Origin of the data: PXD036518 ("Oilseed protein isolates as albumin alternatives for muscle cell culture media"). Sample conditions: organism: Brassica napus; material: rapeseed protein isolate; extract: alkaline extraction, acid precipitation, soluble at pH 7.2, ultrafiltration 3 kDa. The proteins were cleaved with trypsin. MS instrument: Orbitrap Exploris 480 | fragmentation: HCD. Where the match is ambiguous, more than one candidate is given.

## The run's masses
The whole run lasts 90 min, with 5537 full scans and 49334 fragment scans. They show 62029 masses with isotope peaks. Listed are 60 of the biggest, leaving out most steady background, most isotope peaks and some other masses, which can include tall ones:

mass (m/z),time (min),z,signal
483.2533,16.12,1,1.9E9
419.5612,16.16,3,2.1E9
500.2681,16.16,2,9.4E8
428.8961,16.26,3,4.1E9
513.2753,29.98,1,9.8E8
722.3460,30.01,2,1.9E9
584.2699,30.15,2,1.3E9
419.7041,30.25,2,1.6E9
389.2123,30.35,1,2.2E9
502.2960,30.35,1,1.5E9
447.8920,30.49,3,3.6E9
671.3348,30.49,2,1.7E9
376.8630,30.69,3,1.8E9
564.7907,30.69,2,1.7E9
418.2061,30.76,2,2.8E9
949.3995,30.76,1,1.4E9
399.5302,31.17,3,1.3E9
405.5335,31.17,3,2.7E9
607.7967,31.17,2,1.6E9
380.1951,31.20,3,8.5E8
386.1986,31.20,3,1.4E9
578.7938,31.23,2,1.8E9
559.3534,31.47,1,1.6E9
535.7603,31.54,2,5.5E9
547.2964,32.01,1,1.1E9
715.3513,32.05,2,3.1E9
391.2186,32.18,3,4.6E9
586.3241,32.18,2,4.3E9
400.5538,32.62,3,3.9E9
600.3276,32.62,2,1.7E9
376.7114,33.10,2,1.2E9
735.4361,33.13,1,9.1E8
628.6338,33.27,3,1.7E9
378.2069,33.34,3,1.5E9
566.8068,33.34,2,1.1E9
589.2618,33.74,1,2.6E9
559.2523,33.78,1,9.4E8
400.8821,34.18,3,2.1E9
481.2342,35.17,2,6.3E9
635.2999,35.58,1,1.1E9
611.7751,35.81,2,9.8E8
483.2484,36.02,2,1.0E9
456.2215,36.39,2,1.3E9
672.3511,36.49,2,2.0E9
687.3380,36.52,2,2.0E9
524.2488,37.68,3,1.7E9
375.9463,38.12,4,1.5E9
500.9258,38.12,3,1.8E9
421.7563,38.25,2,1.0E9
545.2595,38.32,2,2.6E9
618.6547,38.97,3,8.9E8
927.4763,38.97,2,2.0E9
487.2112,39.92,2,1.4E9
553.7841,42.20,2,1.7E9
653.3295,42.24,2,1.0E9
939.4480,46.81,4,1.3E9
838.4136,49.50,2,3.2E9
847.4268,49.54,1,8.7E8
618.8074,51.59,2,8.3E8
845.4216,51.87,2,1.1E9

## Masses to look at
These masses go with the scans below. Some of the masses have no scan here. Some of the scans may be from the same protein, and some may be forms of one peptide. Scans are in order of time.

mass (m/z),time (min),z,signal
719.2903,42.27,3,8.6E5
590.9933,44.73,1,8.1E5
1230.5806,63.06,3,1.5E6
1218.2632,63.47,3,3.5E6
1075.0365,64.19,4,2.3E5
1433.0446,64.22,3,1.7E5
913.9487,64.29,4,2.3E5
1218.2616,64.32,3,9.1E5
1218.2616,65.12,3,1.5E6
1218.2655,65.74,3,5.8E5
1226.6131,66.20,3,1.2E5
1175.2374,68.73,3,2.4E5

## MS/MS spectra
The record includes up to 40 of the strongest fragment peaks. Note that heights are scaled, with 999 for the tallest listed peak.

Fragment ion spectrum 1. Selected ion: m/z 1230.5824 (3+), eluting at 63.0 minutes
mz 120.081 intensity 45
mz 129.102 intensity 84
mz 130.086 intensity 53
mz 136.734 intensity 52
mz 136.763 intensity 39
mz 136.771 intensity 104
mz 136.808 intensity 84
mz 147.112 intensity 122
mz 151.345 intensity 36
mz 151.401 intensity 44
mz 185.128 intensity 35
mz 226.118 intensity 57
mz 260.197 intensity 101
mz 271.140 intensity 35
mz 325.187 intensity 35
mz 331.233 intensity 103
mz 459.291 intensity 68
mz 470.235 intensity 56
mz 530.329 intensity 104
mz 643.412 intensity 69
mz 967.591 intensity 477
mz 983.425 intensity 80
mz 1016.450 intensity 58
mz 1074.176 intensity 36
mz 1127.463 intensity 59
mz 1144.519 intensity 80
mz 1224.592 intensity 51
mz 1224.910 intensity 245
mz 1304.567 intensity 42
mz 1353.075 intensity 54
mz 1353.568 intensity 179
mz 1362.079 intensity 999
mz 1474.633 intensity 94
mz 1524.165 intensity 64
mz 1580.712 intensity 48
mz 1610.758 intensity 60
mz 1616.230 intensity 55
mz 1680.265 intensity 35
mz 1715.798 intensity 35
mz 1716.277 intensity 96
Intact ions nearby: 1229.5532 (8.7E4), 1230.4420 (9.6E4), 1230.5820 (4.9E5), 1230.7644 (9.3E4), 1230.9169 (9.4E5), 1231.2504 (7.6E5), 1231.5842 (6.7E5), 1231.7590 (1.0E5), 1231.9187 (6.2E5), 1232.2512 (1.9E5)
Ions assigned: imm. F at 120.08, y1-H2O at 129.10, y1-NH3 at 130.09, y1 at 147.11, b2 at 185.13, int. PQ at 226.12, y2 at 260.20, int. AQA at 271.14, int. PQV at 325.19, y3 at 331.23, y4 at 459.29, b5 at 470.24, y5 at 530.33, y6 at 643.41, y9 at 967.59, parent-NH3^3 at 1224.91, y29^2 at 1610.76, y31-H2O^2 at 1715.80, y31-NH3^2 at 1716.28
Ranked matches: {"LAGNNPQGGSQQQQQQQQNMLSGFDPQVLAQALK plus a calcium ion in place of two protons (+37.947 Da), site not determined": 0.40, "something else": 0.60}
Source protein: Cruciferin CRU1 (CRU1, P33525), if the peptide is right

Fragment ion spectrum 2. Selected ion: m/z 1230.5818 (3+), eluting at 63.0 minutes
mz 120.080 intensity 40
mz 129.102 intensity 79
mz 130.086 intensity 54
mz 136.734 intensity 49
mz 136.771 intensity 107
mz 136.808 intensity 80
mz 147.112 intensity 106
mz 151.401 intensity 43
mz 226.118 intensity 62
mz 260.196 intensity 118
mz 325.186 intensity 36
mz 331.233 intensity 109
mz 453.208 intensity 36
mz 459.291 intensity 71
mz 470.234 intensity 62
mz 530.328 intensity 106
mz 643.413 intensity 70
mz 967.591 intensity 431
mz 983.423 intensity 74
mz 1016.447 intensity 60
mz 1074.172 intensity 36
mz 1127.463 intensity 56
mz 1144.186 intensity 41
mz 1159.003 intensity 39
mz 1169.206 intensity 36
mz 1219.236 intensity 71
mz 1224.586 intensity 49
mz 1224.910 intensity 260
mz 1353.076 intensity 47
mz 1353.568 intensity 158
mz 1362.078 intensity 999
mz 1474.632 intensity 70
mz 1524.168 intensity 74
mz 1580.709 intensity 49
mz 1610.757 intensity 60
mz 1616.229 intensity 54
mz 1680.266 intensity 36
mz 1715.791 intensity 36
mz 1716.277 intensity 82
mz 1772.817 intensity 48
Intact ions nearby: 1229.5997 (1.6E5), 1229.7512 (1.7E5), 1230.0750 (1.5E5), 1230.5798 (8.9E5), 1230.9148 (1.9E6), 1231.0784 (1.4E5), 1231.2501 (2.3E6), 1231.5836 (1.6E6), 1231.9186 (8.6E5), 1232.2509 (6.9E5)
Ions assigned: imm. F at 120.08, y1-H2O at 129.10, y1-NH3 at 130.09, y1 at 147.11, int. PQ at 226.12, y2 at 260.20, int. PQV at 325.19, y3 at 331.23, b5-NH3 at 453.21, y4 at 459.29, b5 at 470.23, y5 at 530.33, y6 at 643.41, y9 at 967.59, y32^3 at 1169.21, parent-H2O^3 at 1224.59, parent-NH3^3 at 1224.91, y29^2 at 1610.76, y31-H2O^2 at 1715.79, y31-NH3^2 at 1716.28
Ranked matches: {"LAGNNPQGGSQQQQQQQQNMLSGFDPQVLAQALK and a calcium ion in place of two protons (+37.947 Da), position not fixed by the fragments": 0.40, "something else": 0.60}
Source protein: Cruciferin CRU1 (CRU1, P33525), if the peptide is right

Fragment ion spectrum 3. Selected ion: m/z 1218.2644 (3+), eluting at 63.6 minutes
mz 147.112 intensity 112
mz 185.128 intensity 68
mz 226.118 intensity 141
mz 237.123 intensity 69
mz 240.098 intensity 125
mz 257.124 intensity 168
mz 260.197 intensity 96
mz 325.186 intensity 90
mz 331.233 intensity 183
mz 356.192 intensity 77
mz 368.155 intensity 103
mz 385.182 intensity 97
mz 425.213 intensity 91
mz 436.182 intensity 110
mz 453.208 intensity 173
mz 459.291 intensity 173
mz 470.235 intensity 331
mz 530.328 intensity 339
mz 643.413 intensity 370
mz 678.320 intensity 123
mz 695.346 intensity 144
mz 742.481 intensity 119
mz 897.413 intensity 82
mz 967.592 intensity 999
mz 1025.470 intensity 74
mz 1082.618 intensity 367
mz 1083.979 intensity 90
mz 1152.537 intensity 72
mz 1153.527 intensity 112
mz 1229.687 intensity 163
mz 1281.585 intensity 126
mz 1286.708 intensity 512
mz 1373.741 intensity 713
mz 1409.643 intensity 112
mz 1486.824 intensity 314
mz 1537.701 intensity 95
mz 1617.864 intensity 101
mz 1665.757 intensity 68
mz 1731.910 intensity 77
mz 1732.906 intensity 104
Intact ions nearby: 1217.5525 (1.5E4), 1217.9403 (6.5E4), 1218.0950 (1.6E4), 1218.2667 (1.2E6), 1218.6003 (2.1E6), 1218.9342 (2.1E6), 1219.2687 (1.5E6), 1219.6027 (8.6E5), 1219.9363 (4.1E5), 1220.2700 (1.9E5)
Ions assigned: y1 at 147.11, b2 at 185.13, int. PQ at 226.12, int. QQ at 257.12, y2 at 260.20, int. PQV at 325.19, y3 at 331.23, b4 at 356.19, int. QQQ at 385.18, b5-NH3 at 453.21, y4 at 459.29, b5 at 470.24, y5 at 530.33, y6 at 643.41, b7-NH3 at 678.32, b7 at 695.35, y7 at 742.48, y9 at 967.59, b11 at 1025.47, y10 at 1082.62, b12 at 1153.53, y11 at 1229.69, b13 at 1281.59, y12 at 1286.71, y13 at 1373.74, b14 at 1409.64, y14 at 1486.82, b15 at 1537.70, y15 at 1617.86, b16 at 1665.76, y16 at 1731.91, y16 13C at 1732.91
Ranked matches: {"LAGNNPQGGSQ(deam)QQQQQQQNMLSGFDPQVLAQALK": 0.50, "LAGNNPQGGSQQQ(deam)QQQQQNMLSGFDPQVLAQALK": 0.20, "LAGNNPQGGSQQ(deam)QQQQQQNMLSGFDPQVLAQALK": 0.10, "LAGNNPQ(deam)GGSQQQQQQQQNMLSGFDPQVLAQALK": 0.10}
The peaks do not settle the modification site.
Source protein: Cruciferin CRU1 (CRU1, P33525)

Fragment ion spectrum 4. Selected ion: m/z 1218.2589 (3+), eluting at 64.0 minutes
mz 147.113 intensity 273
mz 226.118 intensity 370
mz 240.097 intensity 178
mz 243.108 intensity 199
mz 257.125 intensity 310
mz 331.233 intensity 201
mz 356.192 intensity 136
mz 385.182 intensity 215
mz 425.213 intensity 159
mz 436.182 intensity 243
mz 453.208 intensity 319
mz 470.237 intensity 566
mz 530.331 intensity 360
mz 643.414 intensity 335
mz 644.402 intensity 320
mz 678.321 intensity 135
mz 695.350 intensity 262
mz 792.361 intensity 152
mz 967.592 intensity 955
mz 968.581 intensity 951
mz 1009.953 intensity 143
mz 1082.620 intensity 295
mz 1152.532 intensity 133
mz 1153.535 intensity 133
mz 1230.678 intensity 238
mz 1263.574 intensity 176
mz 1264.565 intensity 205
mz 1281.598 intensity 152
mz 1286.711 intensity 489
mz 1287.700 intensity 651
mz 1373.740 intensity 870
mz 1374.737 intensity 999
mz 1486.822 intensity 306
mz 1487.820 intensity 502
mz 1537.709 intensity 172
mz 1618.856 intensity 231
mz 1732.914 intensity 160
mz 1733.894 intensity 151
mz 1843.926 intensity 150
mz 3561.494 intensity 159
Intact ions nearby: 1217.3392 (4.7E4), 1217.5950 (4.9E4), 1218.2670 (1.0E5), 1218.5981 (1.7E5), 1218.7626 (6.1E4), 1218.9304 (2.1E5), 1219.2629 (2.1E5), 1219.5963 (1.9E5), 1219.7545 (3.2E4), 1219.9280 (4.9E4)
Ions assigned: y1 at 147.11, int. PQ at 226.12, int. QN at 243.11, int. QQ at 257.13, y3 at 331.23, b4 at 356.19, int. QQQ at 385.18, b5-NH3 at 453.21, b5 at 470.24, y5 at 530.33, y6 at 643.41, b7-NH3 at 678.32, b7 at 695.35, b9-NH3 at 792.36, y9 at 968.58, b12 at 1152.53, b12 13C at 1153.54, y11 at 1230.68, b13-NH3 at 1263.57, y12 at 1287.70, y13 at 1374.74, y14 at 1487.82, y15 at 1618.86, y16 at 1732.91, y17-NH3 at 1843.93
Ranked matches: {"LAGNNPQGGSQQQQQQQQNMLSGFDPQ(deam)VLAQALK": 0.45, "something else": 0.55}
Source protein: Cruciferin CRU1 (CRU1, P33525), if the peptide is right

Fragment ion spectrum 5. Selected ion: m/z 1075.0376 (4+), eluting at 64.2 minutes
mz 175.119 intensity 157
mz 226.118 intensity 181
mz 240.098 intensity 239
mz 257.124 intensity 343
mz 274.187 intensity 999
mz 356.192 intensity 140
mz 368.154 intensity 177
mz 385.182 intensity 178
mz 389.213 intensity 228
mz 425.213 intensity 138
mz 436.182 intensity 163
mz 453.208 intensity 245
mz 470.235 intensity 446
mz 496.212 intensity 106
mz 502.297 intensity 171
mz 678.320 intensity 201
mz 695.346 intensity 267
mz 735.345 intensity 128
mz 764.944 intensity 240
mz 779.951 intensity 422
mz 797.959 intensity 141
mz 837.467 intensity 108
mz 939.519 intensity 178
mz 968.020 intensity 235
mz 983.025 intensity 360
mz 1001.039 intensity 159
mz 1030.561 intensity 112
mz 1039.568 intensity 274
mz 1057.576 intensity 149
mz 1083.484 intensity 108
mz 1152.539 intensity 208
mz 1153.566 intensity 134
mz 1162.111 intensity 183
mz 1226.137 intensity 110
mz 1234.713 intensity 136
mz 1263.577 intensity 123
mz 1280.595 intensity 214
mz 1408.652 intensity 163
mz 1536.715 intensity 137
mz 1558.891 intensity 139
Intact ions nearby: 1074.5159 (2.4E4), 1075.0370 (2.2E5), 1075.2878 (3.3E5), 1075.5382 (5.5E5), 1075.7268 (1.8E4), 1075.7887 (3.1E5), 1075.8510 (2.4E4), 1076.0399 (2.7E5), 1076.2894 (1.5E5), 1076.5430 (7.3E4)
Ions assigned: y1 at 175.12, int. PQ at 226.12, int. QQ at 257.12, y2 at 274.19, b4 at 356.19, int. QQQ at 385.18, y3 at 389.21, b5-NH3 at 453.21, b5 at 470.24, y4 at 502.30, b7-NH3 at 678.32, b7 at 695.35, b8-NH3 at 735.35, y13-H2O^2 at 797.96, y17-H2O^2 at 1001.04, y18-H2O^2 at 1057.58, b12 at 1152.54, b13-NH3 at 1263.58, b13 at 1280.60, b14 at 1408.65, b15 at 1536.72
Ranked matches: {"LAGNNPQGGSQQQQQQQQNMLSGFDPQVLAQALK(hex)IDVR": 0.40, "something else": 0.60}
Source protein: Cruciferin CRU1 (CRU1, P33525), if the peptide is right

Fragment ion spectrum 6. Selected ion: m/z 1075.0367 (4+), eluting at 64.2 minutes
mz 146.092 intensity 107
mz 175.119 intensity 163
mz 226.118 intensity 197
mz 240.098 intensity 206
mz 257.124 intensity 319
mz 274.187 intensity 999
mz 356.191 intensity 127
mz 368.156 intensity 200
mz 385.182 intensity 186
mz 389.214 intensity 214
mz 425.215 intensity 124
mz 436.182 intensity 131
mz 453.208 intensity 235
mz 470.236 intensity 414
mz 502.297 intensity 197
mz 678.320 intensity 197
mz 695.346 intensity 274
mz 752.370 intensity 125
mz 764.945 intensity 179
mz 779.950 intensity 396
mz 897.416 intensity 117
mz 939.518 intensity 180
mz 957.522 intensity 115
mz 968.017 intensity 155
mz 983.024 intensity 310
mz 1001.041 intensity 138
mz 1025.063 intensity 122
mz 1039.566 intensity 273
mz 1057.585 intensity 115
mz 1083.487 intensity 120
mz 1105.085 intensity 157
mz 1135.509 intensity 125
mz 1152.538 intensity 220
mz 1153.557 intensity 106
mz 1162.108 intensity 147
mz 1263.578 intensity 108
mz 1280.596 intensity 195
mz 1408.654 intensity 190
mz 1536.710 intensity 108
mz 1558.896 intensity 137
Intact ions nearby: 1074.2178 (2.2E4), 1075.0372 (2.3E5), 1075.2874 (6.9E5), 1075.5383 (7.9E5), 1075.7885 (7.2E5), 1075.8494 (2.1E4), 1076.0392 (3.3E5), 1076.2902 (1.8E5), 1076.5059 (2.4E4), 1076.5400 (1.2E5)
Ions assigned: y1 at 175.12, int. PQ at 226.12, int. QQ at 257.12, y2 at 274.19, b4 at 356.19, int. QQQ at 385.18, y3 at 389.21, b5-NH3 at 453.21, b5 at 470.24, y4 at 502.30, b7-NH3 at 678.32, b7 at 695.35, b8 at 752.37, y16-H2O^2 at 957.52, y17-H2O^2 at 1001.04, y18-H2O^2 at 1057.59, b12-NH3 at 1135.51, b12 at 1152.54, b13-NH3 at 1263.58, b13 at 1280.60, b14 at 1408.65, b15 at 1536.71
Ranked matches: {"LAGNNPQGGSQQQQQQQQNMLSGFDPQVLAQALK(hex)IDVR": 0.40, "something else": 0.60}
Source protein: Cruciferin CRU1 (CRU1, P33525), if the peptide is right

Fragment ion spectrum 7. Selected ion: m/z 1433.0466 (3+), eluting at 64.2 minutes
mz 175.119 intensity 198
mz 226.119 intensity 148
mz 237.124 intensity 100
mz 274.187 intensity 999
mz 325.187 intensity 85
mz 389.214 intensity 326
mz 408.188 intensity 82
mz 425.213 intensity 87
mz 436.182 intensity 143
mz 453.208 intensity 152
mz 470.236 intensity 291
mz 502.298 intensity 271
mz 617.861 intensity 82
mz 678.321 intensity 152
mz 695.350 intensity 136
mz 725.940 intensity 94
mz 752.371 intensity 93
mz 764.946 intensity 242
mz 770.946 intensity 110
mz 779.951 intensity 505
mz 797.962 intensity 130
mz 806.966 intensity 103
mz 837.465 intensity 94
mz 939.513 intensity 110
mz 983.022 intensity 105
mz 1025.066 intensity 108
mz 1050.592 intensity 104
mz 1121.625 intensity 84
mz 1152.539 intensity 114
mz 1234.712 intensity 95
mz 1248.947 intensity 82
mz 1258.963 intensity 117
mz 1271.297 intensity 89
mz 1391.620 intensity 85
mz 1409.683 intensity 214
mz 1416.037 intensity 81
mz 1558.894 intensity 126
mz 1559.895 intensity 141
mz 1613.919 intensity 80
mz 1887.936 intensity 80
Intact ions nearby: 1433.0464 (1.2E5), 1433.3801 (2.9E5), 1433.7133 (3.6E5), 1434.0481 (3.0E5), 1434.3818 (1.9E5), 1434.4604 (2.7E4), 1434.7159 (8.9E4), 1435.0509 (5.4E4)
Ions assigned: nothing assigned
Ranked matches: unidentified

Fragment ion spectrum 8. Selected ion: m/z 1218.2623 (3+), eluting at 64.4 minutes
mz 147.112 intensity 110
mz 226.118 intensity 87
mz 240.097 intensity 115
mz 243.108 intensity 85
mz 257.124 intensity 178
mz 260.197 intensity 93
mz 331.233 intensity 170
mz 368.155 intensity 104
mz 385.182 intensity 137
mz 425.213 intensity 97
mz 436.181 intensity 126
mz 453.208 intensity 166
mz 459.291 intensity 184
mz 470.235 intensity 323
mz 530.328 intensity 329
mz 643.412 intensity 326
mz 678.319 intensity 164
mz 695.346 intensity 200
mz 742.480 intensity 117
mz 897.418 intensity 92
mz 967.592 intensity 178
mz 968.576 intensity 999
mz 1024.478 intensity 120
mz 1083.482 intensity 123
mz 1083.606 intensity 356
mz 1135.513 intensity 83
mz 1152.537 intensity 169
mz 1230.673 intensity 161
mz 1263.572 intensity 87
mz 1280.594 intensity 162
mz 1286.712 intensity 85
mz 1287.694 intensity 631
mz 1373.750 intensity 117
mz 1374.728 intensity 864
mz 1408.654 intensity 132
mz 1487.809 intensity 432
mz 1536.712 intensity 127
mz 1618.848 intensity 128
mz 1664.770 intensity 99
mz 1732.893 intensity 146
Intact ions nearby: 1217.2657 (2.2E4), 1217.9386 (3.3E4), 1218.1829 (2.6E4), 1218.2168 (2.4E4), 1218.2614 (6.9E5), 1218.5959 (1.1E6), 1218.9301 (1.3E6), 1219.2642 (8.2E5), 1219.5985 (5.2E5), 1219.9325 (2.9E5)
Ions assigned: y1 at 147.11, int. PQ at 226.12, int. QN at 243.11, int. QQ at 257.12, y2 at 260.20, y3 at 331.23, int. QQQ at 385.18, b5-NH3 at 453.21, y4 at 459.29, b5 at 470.24, y5 at 530.33, y6 at 643.41, b7-NH3 at 678.32, b7 at 695.35, y7 at 742.48, y9 at 968.58, b11 at 1024.48, y10 at 1083.61, b12-NH3 at 1135.51, b12 at 1152.54, y11 at 1230.67, b13-NH3 at 1263.57, b13 at 1280.59, y12 at 1287.69, y13 at 1374.73, b14 at 1408.65, y14 at 1487.81, b15 at 1536.71, y15 at 1618.85, b16 at 1664.77, y16 at 1732.89
Ranked matches: {"LAGNNPQGGSQQQQQQQQNMLSGFDPQ(deam)VLAQALK": 0.95}
Source protein: Cruciferin CRU1 (CRU1, P33525)

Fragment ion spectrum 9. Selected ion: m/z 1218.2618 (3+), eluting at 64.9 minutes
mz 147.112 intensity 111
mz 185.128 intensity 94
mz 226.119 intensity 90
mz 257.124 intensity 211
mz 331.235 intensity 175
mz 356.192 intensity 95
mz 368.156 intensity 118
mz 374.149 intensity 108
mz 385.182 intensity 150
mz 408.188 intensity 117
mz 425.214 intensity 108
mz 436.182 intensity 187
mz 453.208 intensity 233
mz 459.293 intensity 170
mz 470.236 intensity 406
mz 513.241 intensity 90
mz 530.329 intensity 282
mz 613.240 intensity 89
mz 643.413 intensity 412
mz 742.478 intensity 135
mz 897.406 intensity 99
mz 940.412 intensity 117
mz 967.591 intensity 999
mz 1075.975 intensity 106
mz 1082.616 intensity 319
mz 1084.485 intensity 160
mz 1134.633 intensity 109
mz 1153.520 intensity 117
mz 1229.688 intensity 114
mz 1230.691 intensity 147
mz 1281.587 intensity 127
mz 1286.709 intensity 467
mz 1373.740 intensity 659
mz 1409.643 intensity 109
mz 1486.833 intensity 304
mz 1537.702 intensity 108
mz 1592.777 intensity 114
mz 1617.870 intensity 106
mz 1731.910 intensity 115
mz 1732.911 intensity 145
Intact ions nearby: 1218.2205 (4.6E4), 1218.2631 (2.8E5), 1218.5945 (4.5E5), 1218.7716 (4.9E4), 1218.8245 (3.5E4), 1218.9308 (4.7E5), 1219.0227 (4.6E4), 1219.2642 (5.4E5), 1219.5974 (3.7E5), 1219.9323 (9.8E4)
The same precursor as scan 8 and at about the same time. A modification may sit on another residue here, which would move the fragments between the two sites. The peaks in common include scan 8's b5, y1, y3, y4, y5, y6 and y7.
Ions assigned: y1 at 147.11, b2 at 185.13, int. PQ at 226.12, int. QQ at 257.12, y3 at 331.24, b4 at 356.19, int. QNM at 374.15, int. QQQ at 385.18, b5-NH3 at 453.21, y4 at 459.29, b5 at 470.24, int. QQQQ at 513.24, y5 at 530.33, y6 at 643.41, y7 at 742.48, b10 at 897.41, y9 at 967.59, y10 at 1082.62, b12 at 1153.52, y11 at 1229.69, y11 13C at 1230.69, b13 at 1281.59, y12 at 1286.71, y13 at 1373.74, b14 at 1409.64, y14 at 1486.83, b15 at 1537.70, y15 at 1617.87, y16 at 1731.91, y16 13C at 1732.91
Ranked matches: {"LAGNNPQ(deam)GGSQQQQQQQQNMLSGFDPQVLAQALK": 0.65, "LAGNNPQGGSQ(deam)QQQQQQQNMLSGFDPQVLAQALK": 0.15, "LAGNNPQGGSQQ(deam)QQQQQQNMLSGFDPQVLAQALK": 0.15}
The peaks do not settle the modification site.
Source protein: Cruciferin CRU1 (CRU1, P33525)

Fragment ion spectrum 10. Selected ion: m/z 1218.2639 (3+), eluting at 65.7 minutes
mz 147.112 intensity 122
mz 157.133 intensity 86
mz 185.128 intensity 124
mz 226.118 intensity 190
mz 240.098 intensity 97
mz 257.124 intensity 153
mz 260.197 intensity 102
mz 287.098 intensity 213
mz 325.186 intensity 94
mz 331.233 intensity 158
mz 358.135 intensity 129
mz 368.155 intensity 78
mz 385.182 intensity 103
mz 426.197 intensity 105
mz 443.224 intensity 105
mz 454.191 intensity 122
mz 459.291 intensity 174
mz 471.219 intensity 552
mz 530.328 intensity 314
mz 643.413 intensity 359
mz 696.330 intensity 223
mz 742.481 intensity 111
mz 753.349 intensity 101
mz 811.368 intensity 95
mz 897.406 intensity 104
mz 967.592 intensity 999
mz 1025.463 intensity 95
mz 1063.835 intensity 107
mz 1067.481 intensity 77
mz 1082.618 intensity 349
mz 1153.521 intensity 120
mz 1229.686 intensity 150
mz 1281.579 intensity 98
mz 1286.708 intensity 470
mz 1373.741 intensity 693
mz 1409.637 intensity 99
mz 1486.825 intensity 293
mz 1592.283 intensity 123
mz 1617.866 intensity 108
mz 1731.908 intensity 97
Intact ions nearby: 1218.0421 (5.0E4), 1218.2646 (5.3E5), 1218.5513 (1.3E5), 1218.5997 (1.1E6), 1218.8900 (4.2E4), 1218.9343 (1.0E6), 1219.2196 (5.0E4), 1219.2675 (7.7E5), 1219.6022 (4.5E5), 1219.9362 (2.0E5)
The same precursor as scan 8. A modification may sit on another residue here, which would move the fragments between the two sites. Shared peaks include that scan's y1, y2, y3, y4, y5, y6 and y7.
Ions assigned: y1 at 147.11, a2 at 157.13, b2 at 185.13, int. PQ at 226.12, int. QQ at 257.12, y2 at 260.20, int. GN(deam)N at 287.10, int. PQV at 325.19, y3 at 331.23, int. AGN(deam)N at 358.14, int. QQQ at 385.18, a5 at 443.22, b5-NH3 at 454.19, y4 at 459.29, b5 at 471.22, y5 at 530.33, y6 at 643.41, b7 at 696.33, y7 at 742.48, b8 at 753.35, b10 at 897.41, y9 at 967.59, b11 at 1025.46, y10 at 1082.62, b12 at 1153.52, y11 at 1229.69, b13 at 1281.58, y12 at 1286.71, y13 at 1373.74, b14 at 1409.64, y14 at 1486.83, y15 at 1617.87, y16 at 1731.91
Ranked matches: {"LAGN(deam)NPQGGSQQQQQQQQNMLSGFDPQVLAQALK": 0.50, "LAGNN(deam)PQGGSQQQQQQQQNMLSGFDPQVLAQALK": 0.45}
The peaks do not settle the modification site.
Source protein: Cruciferin CRU1 (CRU1, P33525)

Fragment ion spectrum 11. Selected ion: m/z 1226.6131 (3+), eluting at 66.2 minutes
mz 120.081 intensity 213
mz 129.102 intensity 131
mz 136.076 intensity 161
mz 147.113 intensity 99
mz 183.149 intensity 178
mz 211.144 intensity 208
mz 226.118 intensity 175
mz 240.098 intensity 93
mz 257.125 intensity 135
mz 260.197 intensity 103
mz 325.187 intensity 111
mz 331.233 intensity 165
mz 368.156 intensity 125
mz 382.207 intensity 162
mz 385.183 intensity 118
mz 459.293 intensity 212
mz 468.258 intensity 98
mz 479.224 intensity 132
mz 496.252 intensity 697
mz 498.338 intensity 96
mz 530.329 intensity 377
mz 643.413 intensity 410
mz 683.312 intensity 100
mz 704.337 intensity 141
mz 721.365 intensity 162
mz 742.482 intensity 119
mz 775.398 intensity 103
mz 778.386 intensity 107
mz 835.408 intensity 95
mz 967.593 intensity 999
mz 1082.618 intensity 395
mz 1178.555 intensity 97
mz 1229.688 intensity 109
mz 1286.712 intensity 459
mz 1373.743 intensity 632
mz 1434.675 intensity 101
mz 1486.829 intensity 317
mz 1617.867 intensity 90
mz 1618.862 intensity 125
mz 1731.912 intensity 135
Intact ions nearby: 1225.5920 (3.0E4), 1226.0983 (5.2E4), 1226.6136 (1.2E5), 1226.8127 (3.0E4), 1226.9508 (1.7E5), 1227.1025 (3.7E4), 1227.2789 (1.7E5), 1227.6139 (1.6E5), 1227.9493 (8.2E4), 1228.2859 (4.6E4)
Relative to scan 8, this peptide measures about 25.05 Da heavier. Shared peaks include that scan's y1, y2, y3, y4, y5, y6 and y7.
Ions assigned: imm. F at 120.08, y1-H2O at 129.10, y1 at 147.11, a2 at 183.15, b2 at 211.14, int. PQ at 226.12, int. QQ at 257.13, y2 at 260.20, int. PQV at 325.19, y3 at 331.23, b4 at 382.21, int. QQQ at 385.18, y4 at 459.29, a5 at 468.26, b5-NH3 at 479.22, b5 at 496.25, y5 at 530.33, y6 at 643.41, b7-NH3 at 704.34, b7 at 721.37, y7 at 742.48, b8 at 778.39, b9 at 835.41, y9 at 967.59, y10 at 1082.62, b12 at 1178.56, y11 at 1229.69, y12 at 1286.71, y13 at 1373.74, b14 at 1434.68, y14 at 1486.83, y15 at 1617.87, y15 13C at 1618.86, y16 at 1731.91
Ranked matches: {"(+26)-LAGNNPQGGSQQQQQQQQNMLSGFDPQVLAQALK": 0.80, "something else": 0.20}
Source protein: Cruciferin CRU1 (CRU1, P33525), if the peptide is right

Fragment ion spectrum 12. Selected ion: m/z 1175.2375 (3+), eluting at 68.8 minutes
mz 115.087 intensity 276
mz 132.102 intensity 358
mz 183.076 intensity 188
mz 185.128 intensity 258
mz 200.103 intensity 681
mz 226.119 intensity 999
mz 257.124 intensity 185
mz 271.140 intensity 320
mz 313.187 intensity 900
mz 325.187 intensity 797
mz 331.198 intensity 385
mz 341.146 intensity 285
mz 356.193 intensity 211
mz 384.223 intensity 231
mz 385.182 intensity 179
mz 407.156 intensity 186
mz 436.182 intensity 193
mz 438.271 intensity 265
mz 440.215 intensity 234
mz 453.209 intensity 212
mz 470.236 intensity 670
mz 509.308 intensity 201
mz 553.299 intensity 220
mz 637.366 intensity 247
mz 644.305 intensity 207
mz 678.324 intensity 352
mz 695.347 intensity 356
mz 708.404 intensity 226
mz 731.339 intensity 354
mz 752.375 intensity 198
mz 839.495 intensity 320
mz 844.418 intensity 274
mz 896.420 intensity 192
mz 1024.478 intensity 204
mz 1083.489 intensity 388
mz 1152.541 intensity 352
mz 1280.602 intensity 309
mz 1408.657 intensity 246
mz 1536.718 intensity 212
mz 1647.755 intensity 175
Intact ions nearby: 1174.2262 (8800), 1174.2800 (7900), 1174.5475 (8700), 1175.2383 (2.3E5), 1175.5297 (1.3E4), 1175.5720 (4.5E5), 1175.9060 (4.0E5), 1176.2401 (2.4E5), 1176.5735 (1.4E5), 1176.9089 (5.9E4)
Relative to scan 8, this peptide measures about 129.07 Da lighter. The peaks in common include scan 8's b5, b7, b11, b12, b13, b14 and b15. Shifted by that mass: that scan's y9 to 839.50 (y8 here).
Ions assigned: y1 at 132.10, b2 at 185.13, int. AQA at 271.14, y3-H2O at 313.19, int. PQV at 325.19, y3 at 331.20, int. DPQ at 341.15, b4 at 356.19, y4-H2O at 384.22, int. QQQ at 385.18, int. SGFD at 407.16, int. PQVL at 438.27, int. DPQV at 440.22, b5-NH3 at 453.21, b5 at 470.24, int. PQVLA at 509.31, int. PQVLAQ at 637.37, b7-NH3 at 678.32, b7 at 695.35, b8 at 752.38, y8 at 839.50, b10 at 896.42, b11 at 1024.48, b12 at 1152.54, b13 at 1280.60, b14 at 1408.66, b15 at 1536.72, b16-NH3 at 1647.76
Ranked matches: {"LAGNNPQGGSQQQQQQQQNMLSGFDPQVLAQAL": 0.90}
Source protein: Cruciferin CRU1 (CRU1, P33525)

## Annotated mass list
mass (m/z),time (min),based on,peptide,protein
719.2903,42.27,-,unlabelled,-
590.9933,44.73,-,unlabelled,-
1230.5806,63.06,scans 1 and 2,LAGNNPQGGSQQQQQQQQNMLSGFDPQVLAQALK with a calcium ion in place of two protons (+37.947 Da); the site is not settled (only a guess),"CRU1, if the peptide is right"
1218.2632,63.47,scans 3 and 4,LAGNNPQGGSQ(deam)QQQQQQQNMLSGFDPQVLAQALK (site uncertain),CRU1
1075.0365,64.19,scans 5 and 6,LAGNNPQGGSQQQQQQQQNMLSGFDPQVLAQALK(hex)IDVR (only a guess),"CRU1, if the peptide is right"
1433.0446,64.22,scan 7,unlabelled,-
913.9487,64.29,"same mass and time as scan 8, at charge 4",LAGNNPQGGSQQQQQQQQNMLSGFDPQ(deam)VLAQALK,CRU1
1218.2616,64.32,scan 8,LAGNNPQGGSQQQQQQQQNMLSGFDPQ(deam)VLAQALK,CRU1
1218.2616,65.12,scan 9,LAGNNPQ(deam)GGSQQQQQQQQNMLSGFDPQVLAQALK (site uncertain),CRU1
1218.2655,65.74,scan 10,LAGN(deam)NPQGGSQQQQQQQQNMLSGFDPQVLAQALK (site uncertain),CRU1
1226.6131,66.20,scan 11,(+26)-LAGNNPQGGSQQQQQQQQNMLSGFDPQVLAQALK (uncertain),"CRU1, if the peptide is right"
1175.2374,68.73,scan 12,LAGNNPQGGSQQQQQQQQNMLSGFDPQVLAQAL,CRU1

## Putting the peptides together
- Scans 3, 8, 9, 10 and 12: 2 peptides of Cruciferin CRU1 (CRU1, P33525). These scans cover residues 231-264 of its 509 residues. Scans 1, 2, 4, 5, 6 and 11 may belong here too.